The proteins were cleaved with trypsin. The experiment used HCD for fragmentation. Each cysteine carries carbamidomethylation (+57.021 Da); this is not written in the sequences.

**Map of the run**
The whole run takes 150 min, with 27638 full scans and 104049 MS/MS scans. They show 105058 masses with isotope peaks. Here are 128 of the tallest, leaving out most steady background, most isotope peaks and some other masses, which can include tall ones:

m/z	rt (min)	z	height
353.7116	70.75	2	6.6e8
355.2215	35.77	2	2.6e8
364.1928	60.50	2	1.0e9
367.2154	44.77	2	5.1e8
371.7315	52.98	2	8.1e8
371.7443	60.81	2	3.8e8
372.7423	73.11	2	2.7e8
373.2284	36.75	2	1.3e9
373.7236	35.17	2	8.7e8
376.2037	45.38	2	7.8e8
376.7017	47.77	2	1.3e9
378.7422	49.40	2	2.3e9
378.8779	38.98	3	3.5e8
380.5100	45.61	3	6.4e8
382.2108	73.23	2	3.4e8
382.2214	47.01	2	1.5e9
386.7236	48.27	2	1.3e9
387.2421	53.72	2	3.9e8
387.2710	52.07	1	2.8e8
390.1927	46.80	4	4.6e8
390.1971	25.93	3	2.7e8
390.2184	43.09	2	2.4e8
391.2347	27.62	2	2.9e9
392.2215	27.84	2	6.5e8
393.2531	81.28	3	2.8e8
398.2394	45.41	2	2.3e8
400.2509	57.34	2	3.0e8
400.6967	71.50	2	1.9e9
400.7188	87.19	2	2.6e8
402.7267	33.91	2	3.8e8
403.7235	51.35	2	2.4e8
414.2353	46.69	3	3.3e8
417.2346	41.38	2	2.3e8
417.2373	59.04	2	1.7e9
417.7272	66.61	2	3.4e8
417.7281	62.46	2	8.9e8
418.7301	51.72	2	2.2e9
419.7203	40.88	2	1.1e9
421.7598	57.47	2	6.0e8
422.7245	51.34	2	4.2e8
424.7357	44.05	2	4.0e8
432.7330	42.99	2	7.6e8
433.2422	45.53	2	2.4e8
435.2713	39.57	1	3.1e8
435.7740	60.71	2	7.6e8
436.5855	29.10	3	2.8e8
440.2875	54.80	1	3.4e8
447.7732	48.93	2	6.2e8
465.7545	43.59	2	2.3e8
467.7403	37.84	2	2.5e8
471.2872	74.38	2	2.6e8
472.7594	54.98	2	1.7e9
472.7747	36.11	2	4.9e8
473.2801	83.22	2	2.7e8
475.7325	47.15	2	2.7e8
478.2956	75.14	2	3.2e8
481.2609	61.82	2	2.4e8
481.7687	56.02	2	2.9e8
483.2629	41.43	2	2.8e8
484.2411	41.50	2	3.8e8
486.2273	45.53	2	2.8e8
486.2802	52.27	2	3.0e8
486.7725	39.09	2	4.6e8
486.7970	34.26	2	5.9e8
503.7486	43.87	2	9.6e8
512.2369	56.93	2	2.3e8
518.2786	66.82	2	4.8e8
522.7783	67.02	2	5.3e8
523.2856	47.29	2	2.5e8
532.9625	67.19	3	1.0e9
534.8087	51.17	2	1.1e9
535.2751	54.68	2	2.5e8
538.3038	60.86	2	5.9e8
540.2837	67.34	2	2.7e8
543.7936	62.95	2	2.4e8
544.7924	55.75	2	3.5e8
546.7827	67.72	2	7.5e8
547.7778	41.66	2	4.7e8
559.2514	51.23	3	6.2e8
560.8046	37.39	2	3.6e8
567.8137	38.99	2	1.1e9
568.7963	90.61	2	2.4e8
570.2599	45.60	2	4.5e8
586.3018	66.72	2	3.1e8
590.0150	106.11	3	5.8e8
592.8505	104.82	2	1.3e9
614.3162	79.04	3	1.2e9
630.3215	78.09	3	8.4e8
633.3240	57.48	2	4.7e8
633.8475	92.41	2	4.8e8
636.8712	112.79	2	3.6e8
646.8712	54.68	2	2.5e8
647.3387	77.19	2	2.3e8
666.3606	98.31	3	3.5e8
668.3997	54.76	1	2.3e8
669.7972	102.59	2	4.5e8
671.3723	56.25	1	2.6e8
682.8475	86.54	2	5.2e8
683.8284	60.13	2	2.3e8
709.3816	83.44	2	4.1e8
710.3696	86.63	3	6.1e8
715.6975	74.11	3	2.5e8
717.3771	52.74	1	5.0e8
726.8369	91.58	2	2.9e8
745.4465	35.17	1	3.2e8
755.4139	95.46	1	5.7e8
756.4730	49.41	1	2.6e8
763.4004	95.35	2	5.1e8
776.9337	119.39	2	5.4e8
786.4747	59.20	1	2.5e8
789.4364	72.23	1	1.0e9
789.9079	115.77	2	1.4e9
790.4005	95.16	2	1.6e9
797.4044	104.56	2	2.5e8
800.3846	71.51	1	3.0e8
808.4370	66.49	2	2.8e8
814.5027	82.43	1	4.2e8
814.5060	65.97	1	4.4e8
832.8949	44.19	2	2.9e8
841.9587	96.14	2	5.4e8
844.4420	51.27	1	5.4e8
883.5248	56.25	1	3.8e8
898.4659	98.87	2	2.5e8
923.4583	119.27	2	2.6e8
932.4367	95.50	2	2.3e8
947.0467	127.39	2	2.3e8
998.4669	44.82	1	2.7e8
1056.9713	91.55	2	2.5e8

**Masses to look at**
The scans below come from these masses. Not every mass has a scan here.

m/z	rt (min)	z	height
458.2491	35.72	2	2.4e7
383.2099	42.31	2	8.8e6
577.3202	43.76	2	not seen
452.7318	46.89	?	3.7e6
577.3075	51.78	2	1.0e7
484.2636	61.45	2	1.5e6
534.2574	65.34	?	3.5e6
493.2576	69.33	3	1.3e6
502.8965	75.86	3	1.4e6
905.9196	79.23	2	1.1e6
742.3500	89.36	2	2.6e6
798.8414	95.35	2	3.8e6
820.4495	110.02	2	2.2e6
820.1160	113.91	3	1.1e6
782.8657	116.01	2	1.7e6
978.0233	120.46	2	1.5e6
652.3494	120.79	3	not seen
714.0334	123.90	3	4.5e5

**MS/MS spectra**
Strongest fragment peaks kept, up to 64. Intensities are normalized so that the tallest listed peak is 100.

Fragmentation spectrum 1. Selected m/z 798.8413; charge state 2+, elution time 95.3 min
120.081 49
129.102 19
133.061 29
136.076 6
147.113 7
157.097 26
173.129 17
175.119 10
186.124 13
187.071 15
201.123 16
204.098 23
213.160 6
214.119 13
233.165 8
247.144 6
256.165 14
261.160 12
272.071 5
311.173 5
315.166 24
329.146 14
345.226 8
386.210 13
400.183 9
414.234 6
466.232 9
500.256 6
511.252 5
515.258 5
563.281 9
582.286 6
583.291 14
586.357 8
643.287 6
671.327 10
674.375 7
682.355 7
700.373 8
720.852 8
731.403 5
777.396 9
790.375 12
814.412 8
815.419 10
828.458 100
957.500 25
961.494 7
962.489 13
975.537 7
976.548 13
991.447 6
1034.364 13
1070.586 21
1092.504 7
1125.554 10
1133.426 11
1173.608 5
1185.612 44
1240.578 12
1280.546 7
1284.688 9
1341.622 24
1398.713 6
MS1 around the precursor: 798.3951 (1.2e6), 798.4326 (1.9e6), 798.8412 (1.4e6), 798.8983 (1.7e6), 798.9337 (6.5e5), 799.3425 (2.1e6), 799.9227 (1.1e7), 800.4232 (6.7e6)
Match: ECSNPTCGAGVFLAN (0.80)
Labelled peaks: 133.061: y1, 204.098: y2, 1034.364: b10, 1133.426: b11, 187.071: y2-17, 991.447: y10-18, 272.071: b2-18, 120.081: imm F

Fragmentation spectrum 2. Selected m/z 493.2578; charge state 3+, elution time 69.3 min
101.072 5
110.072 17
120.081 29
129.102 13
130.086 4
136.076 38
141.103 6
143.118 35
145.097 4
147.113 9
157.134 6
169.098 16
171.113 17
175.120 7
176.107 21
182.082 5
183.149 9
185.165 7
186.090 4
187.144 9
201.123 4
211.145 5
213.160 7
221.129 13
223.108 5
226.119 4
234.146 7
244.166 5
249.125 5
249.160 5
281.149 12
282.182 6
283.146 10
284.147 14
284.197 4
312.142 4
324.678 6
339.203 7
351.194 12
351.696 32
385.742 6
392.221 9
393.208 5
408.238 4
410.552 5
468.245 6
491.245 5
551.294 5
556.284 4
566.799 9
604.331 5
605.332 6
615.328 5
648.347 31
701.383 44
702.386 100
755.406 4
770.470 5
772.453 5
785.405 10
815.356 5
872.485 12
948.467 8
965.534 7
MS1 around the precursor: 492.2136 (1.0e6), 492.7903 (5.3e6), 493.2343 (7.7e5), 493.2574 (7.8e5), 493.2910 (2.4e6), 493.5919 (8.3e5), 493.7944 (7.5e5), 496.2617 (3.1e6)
Match: FTPAIYHPNVYR (0.95)
Labelled peaks: 175.120: y1, 551.294: y4, 648.347: y5, 324.678: y5^2+, 785.405: y6, 393.208: y6^2+, 948.467: y7, 566.799: y9^2+, 615.328: y10^2+, 410.552: y10^3+, 249.125: b2, 221.129: a2, 282.182: internal PAI, 110.072: imm H, 120.081: imm F, 136.076: imm Y

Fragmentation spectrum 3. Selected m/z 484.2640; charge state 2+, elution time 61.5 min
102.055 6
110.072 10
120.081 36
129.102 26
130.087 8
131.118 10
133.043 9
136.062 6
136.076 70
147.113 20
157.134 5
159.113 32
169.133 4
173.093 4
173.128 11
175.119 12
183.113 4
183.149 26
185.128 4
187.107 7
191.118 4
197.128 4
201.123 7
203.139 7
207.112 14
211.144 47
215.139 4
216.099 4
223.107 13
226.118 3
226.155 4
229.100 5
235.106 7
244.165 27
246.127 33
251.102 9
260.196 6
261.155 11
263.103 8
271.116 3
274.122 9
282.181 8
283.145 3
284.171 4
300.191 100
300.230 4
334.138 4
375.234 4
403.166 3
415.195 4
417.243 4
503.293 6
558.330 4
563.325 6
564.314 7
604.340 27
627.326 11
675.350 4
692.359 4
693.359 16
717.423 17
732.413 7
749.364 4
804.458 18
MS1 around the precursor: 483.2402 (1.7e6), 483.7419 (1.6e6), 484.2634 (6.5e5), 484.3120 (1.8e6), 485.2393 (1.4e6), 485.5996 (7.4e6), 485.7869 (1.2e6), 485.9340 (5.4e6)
Match: YSITQSLR (0.99)
Labelled peaks: 175.119: y1, 375.234: y3, 503.293: y4, 604.340: y5, 717.423: y6, 804.458: y7, 251.102: b2, 223.107: a2, 136.076: imm Y

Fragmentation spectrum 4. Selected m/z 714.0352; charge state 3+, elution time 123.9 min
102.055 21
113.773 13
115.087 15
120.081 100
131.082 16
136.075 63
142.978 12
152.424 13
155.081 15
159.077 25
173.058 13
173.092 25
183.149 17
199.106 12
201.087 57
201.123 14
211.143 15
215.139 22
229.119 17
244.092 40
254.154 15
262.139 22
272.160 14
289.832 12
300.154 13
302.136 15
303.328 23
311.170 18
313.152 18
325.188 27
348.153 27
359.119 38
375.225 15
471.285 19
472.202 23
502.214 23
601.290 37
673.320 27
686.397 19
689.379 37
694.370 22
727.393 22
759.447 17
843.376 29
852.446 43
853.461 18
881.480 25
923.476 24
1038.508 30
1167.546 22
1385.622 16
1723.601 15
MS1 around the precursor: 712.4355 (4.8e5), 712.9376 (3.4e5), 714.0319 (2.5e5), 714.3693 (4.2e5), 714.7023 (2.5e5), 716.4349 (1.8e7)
Match: SAITATPLFAEDAYSNLLDK (0.90)
Labelled peaks: 262.139: y2, 375.225: y3, 689.379: y6, 852.446: y7, 923.476: y8, 1038.508: y9, 1167.546: y10, 159.077: b2, 272.160: b3, 471.285: y4-17, 254.154: b3-18, 131.082: a2, 348.153: internal FAE, 673.320: internal PLFAED, 102.055: imm E, 120.081: imm F, 136.075: imm Y

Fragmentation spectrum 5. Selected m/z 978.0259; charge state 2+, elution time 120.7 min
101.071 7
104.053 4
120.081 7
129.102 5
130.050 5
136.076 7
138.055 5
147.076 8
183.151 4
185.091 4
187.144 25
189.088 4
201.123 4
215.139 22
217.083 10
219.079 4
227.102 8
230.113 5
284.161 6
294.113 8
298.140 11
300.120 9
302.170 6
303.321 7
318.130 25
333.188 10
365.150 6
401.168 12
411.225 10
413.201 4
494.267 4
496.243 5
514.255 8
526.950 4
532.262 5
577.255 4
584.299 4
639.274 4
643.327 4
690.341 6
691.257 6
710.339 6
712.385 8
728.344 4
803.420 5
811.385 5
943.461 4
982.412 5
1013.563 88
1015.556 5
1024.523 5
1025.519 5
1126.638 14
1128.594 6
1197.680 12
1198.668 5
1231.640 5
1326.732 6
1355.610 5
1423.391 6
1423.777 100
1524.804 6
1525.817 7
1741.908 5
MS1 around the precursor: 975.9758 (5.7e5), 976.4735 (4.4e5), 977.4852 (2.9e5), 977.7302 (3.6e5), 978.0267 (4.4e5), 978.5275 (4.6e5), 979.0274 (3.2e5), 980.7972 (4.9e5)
Match: TISETPEALPILLEDASR (0.99)
Labelled peaks: 333.188: y3, 577.255: y5, 690.341: y6, 803.420: y7, 1013.563: y9, 1126.638: y10, 1197.680: y11, 1326.732: y12, 1423.777: y13, 712.385: y13^2+, 1524.804: y14, 215.139: b2, 302.170: b3, 532.262: b5, 284.161: b3-18, 413.201: b4-18, 514.255: b5-18, 811.385: b8-18, 187.144: a2, 189.088: internal SE-28, 201.123: internal IS, 217.083: internal SE, 227.102: internal PE, 298.140: internal PEA, 300.120: internal SET-18, 318.130: internal SET, 411.225: internal PEAL, 1525.817: y14 iso1

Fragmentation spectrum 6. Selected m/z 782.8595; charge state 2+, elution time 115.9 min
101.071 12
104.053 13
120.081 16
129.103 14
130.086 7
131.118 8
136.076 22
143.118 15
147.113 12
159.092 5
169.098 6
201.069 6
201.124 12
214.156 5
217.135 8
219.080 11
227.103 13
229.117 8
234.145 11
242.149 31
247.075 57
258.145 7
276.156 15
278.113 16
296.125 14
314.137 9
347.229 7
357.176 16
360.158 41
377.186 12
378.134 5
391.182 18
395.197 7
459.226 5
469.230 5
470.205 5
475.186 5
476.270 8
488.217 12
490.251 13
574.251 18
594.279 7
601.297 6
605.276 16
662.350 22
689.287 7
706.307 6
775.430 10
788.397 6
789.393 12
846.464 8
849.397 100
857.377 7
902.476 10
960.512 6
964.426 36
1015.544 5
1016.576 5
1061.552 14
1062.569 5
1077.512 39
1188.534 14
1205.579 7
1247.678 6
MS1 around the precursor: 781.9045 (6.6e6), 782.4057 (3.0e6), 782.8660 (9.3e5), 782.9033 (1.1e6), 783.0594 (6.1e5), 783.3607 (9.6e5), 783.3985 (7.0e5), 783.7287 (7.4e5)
Match: MDLQLDPFDVDEK (0.99)
Labelled peaks: 147.113: y1, 276.156: y2, 391.182: y3, 490.251: y4, 605.276: y5, 849.397: y7, 964.426: y8, 1077.512: y9, 1205.579: y10, 247.075: b2, 360.158: b3, 488.217: b4, 601.297: b5, 129.103: y1-18, 130.086: y1-17, 258.145: y2-18, 1188.534: y10-17, 594.279: y10-18^2+, 470.205: b4-18, 219.080: a2, 201.124: internal DL-28, 214.156: internal LQ-28, 229.117: internal DL, 242.149: internal LQ, 357.176: internal DLQ, 459.226: internal PFDV, 475.186: internal DPFD, 574.251: internal PFDVD, 101.071: imm Q, 104.053: imm M, 120.081: imm F

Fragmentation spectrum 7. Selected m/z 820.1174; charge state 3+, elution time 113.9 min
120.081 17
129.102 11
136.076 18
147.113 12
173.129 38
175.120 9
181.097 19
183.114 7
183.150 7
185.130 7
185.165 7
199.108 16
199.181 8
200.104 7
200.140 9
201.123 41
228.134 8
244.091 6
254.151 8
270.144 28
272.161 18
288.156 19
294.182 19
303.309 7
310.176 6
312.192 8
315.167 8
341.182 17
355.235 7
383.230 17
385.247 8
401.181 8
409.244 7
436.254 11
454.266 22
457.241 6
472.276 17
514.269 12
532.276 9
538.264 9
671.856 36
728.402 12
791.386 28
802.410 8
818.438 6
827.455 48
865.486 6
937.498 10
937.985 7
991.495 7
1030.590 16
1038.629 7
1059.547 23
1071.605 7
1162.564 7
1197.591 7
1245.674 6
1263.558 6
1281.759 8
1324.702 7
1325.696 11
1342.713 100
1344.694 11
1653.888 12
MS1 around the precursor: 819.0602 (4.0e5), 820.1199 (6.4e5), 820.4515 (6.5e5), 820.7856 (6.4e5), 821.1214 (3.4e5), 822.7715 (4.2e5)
Match: none found

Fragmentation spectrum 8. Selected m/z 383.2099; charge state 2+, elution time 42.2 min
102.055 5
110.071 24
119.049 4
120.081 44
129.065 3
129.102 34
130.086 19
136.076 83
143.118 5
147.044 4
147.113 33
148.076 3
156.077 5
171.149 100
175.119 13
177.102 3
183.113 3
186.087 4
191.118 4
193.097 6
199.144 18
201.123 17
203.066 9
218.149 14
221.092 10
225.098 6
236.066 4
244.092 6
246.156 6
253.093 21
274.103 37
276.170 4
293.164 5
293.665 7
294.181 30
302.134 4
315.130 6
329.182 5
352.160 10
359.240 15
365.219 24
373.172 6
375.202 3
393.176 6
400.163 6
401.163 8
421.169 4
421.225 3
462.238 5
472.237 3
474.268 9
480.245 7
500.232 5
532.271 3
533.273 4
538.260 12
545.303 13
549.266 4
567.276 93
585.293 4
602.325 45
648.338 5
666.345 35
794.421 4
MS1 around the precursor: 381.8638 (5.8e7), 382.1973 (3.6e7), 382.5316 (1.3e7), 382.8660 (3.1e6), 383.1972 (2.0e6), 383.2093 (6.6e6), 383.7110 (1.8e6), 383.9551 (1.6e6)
Match: VVSDAFK (0.99)
Labelled peaks: 147.113: y1, 294.181: y2, 365.219: y3, 480.245: y4, 567.276: y5, 666.345: y6, 199.144: b2, 472.237: b5, 129.102: y1-18, 130.086: y1-17, 276.170: y2-18, 462.238: y4-18, 549.266: y5-18, 648.338: y6-18, 171.149: a2, 203.066: internal SD, 274.103: internal SDA, 302.134: internal VSD, 373.172: internal VSDA, 421.169: internal SDAF, 120.081: imm F

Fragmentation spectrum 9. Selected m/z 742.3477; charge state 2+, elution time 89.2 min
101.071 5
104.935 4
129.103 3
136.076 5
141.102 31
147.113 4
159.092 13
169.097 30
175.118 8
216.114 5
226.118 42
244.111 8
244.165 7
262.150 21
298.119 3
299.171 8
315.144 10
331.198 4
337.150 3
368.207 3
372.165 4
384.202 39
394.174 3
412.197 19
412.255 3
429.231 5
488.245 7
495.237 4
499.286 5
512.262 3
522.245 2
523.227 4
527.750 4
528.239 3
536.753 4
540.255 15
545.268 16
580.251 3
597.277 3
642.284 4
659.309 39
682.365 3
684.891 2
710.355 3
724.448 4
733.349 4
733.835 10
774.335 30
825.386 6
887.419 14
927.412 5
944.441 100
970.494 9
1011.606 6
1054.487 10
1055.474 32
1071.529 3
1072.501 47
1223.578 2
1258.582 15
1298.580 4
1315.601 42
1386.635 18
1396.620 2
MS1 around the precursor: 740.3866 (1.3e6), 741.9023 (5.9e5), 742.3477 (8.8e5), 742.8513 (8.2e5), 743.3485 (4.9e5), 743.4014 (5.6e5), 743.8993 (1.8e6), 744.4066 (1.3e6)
Match: PAGWQGLDNGPESR (0.99)
Labelled peaks: 175.118: y1, 262.150: y2, 488.245: y4, 545.268: y5, 659.309: y6, 774.335: y7, 887.419: y8, 944.441: y9, 1072.501: y10, 536.753: y10^2+, 1258.582: y11, 1315.601: y12, 1386.635: y13, 169.097: b2, 226.118: b3, 412.197: b4, 540.255: b5, 597.277: b6, 710.355: b7, 825.386: b8, 528.239: y5-17, 642.284: y6-17, 927.412: y9-17, 1054.487: y10-18, 1055.474: y10-17, 527.750: y10-18^2+, 1298.580: y12-17, 522.245: b5-18, 523.227: b5-17, 580.251: b6-17, 141.102: a2, 384.202: a4, 512.262: a5, 682.365: a7, 733.349: prec-18^2+, 733.835: prec-17^2+, 299.171: internal QGL, 315.144: internal WQ, 372.165: internal GWQ, 101.071: imm Q, 159.092: imm W

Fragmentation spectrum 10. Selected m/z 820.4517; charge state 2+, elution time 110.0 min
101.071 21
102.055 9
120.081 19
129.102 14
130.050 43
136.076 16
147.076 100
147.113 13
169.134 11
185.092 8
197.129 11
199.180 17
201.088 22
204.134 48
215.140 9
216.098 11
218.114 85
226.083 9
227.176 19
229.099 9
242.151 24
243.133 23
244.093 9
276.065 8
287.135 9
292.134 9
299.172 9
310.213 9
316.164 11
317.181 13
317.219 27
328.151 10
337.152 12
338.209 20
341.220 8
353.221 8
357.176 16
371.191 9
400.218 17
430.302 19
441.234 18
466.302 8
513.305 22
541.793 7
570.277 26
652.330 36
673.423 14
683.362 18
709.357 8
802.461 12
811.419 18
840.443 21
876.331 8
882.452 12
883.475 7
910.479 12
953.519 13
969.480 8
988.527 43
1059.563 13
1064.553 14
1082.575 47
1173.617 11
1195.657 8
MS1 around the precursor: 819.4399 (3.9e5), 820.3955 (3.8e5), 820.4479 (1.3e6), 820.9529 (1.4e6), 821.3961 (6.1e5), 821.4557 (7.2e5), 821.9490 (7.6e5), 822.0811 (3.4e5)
Match: ILSQAPTELELQVAQ (0.99)
Labelled peaks: 147.076: y1, 218.114: y2, 317.181: y3, 227.176: b2, 513.305: b5, 840.443: b8, 1082.575: b10, 1195.657: b11, 130.050: y1-17, 201.088: y2-17, 299.172: y3-18, 1064.553: b10-18, 199.180: a2, 287.135: internal SQA, 328.151: internal PTE, 341.220: internal LQV, 371.191: internal ELQ, 400.218: internal LSQA, 441.234: internal PTEL, 570.277: internal PTELE, 683.362: internal PTELEL, 101.071: imm Q, 102.055: imm E

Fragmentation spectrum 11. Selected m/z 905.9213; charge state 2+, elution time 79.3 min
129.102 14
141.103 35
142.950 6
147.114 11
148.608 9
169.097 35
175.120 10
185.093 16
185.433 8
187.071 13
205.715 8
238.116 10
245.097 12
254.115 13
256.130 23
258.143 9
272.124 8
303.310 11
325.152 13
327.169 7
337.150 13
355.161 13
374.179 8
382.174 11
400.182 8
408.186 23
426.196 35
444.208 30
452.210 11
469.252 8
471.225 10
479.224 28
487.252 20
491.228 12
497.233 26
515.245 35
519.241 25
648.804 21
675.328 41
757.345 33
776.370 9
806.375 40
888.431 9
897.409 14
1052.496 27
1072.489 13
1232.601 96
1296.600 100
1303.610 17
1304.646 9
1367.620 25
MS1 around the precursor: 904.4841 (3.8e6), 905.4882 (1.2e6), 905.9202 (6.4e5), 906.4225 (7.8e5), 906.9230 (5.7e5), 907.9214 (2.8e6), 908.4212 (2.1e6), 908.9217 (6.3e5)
Match: APSSTAPM[Oxidation]FVMGVNEEK (0.98)
Labelled peaks: 147.114: y1, 519.241: y4, 675.328: y6, 806.375: y7, 1052.496: y9, 1296.600: y11, 648.804: y11^2+, 1367.620: y12, 169.097: b2, 256.130: b3, 444.208: b5, 515.245: b6, 129.102: y1-18, 258.143: y2-18, 1232.601: y11-64, 238.116: b3-18, 325.152: b4-18, 426.196: b5-18, 497.233: b6-18, 141.103: a2, 487.252: a6, 897.409: prec-17^2+, 185.093: internal PS, 245.097: internal PM[Oxidation], 254.115: internal PSS-18, 272.124: internal PSS, 400.182: internal GVNE

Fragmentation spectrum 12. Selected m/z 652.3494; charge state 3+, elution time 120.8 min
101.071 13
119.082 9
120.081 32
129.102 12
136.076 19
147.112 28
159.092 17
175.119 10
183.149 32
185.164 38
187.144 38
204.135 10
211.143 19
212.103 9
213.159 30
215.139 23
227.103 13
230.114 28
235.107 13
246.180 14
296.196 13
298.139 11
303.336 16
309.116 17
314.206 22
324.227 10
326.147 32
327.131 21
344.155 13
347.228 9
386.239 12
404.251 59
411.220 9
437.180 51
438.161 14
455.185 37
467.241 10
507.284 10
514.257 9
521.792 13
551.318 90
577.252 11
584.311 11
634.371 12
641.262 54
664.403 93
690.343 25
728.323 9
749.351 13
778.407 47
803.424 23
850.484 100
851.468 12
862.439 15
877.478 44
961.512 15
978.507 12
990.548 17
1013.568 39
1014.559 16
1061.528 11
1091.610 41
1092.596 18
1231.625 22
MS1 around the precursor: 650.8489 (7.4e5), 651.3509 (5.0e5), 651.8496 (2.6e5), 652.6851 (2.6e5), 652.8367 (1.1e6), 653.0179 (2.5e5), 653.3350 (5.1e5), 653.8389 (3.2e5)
Same neutral mass as scan 5, in a different charge state and at about the same time. The peaks in common include scan 5's b2, y5, y6, y7 and y9.
Match: TISETPEALPILLEDASR (0.85)
Labelled peaks: 175.119: y1, 577.252: y5, 690.343: y6, 803.424: y7, 1013.568: y9, 507.284: y9^2+, 215.139: b2, 862.439: y16-17^2+, 514.257: b5-18, 187.144: a2

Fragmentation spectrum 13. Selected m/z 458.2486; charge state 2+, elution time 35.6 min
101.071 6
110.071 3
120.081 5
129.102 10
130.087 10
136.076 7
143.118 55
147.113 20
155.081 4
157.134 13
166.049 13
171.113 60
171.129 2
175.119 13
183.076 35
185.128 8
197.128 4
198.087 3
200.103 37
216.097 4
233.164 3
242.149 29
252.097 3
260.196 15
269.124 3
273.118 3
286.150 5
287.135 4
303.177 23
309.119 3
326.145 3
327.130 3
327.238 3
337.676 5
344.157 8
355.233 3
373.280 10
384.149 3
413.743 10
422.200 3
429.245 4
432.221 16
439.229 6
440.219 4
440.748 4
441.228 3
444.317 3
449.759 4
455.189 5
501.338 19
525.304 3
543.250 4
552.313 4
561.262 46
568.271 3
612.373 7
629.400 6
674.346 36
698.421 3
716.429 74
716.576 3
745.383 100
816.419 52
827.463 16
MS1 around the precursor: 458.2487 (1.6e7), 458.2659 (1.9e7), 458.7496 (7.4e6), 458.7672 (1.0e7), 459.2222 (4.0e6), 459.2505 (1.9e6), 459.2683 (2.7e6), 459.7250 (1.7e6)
Match: VAALEEQR (0.99)
Labelled peaks: 175.119: y1, 303.177: y2, 432.221: y3, 561.262: y4, 674.346: y5, 337.676: y5^2+, 745.383: y6, 816.419: y7, 171.113: b2, 242.149: b3, 355.233: b4, 286.150: y2-17, 543.250: y4-18, 143.118: a2, 327.238: a4, 157.134: internal AL-28, 185.128: internal AL, 101.071: imm Q
Apparently also in the isolation window: AQSQGALLK/2 at m/z 458.27, with 147.113: y1, 200.103: b2, 260.196: y2, 287.135: b3, 373.280: y3, 444.317: y4, 501.338: y5, 629.400: y6, 716.429: y7

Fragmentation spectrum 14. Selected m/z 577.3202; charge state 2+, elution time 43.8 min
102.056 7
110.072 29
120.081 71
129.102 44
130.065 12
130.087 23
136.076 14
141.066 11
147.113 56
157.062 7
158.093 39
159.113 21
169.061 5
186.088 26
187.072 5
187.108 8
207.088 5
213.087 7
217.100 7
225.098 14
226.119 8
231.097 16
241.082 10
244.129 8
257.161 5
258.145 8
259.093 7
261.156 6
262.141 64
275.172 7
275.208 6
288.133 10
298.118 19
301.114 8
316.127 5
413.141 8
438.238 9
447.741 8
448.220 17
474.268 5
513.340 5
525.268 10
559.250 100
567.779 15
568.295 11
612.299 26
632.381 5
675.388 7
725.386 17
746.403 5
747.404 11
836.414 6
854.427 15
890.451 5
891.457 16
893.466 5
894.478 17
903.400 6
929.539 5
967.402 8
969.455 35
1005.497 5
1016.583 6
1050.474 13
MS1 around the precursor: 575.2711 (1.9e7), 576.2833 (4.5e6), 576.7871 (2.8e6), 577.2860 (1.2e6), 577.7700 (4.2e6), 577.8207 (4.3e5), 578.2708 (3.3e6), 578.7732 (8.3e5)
Match: HSTGALINVGGK (0.90)
Labelled peaks: 147.113: y1, 261.156: y3, 474.268: y5, 929.539: y10, 1016.583: y11, 225.098: b2, 129.102: y1-18, 130.087: y1-17, 187.108: y2-17, 244.129: y3-17, 207.088: b2-18, 438.238: b9-18^2+, 110.072: imm H
Apparently also in the isolation window: NADELSSYQK/2 at m/z 577.77, with 186.088: b2, 275.172: y2, 301.114: b3, 525.268: y4, 612.299: y5, 725.386: y6, 854.427: y7, 969.455: y8

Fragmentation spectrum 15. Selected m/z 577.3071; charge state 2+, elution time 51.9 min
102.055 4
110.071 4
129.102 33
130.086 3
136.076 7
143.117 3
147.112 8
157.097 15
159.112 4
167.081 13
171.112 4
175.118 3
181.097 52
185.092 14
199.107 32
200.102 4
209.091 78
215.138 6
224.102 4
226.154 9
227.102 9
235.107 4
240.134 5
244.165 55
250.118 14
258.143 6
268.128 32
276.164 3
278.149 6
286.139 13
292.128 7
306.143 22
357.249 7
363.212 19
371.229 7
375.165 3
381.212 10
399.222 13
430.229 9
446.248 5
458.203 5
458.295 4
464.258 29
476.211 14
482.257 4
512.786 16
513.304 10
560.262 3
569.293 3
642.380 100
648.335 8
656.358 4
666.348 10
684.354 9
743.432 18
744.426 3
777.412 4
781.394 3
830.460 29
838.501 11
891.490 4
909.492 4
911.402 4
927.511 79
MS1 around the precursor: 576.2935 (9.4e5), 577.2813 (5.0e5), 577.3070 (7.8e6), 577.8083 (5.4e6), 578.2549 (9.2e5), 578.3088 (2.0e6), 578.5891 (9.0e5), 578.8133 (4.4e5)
Match: EPPSTPSTLPK (0.99)
Labelled peaks: 147.112: y1, 244.165: y2, 357.249: y3, 458.295: y4, 642.380: y6, 743.432: y7, 830.460: y8, 927.511: y9, 464.258: y9^2+, 512.786: y10^2+, 227.102: b2, 129.102: y1-18, 130.086: y1-17, 226.154: y2-18, 363.212: y7-18^2+, 209.091: b2-18, 306.143: b3-18, 102.055: a1, 199.107: a2, 157.097: internal PS-28, 167.081: internal PS-18, 185.092: internal PS, 215.138: internal TL, 268.128: internal PST-18, 286.139: internal PST, 399.222: internal PSTL

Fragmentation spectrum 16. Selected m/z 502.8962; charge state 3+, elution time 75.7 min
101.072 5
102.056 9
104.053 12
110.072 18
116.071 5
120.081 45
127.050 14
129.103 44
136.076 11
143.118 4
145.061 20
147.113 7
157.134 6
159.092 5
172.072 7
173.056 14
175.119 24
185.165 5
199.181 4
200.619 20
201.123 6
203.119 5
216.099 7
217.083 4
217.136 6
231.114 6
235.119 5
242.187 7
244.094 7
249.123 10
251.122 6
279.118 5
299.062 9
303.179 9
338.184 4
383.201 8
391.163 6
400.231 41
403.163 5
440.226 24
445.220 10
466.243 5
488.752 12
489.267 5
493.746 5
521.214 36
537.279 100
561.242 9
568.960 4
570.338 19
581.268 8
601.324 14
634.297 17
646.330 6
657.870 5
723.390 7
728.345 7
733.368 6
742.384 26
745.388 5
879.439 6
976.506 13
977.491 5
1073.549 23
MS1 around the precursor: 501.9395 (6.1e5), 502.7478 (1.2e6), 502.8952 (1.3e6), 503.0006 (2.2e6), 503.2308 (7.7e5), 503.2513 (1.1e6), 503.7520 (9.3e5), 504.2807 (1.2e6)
Match: TDEEVAEVIGCER (0.90)
Labelled peaks: 175.119: y1, 521.214: y4, 634.297: y5, 733.368: y6, 217.083: b2, 102.056: imm E
Apparently also in the isolation window: DGNEFMLKPPHGDGLPQR/4 at m/z 502.75, with 173.056: b2, 303.179: y2, 400.231: y3, 570.338: y5, 742.384: y7, 879.439: y8, 1073.549: y10

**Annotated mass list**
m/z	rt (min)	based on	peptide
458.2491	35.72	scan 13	VAALEEQR
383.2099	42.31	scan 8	VVSDAFK
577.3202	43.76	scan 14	HSTGALINVGGK
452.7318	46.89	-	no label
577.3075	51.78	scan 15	EPPSTPSTLPK
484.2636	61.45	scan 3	YSITQSLR
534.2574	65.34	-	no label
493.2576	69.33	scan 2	FTPAIYHPNVYR
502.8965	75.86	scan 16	TDEEVAEVIGCER
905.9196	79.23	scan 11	APSSTAPM[Oxidation]FVMGVNEEK
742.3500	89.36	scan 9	PAGWQGLDNGPESR
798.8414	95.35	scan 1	ECSNPTCGAGVFLAN (uncertain)
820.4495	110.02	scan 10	ILSQAPTELELQVAQ
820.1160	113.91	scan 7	no label
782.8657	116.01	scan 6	MDLQLDPFDVDEK
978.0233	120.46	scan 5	TISETPEALPILLEDASR
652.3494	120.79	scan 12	TISETPEALPILLEDASR
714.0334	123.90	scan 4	SAITATPLFAEDAYSNLLDK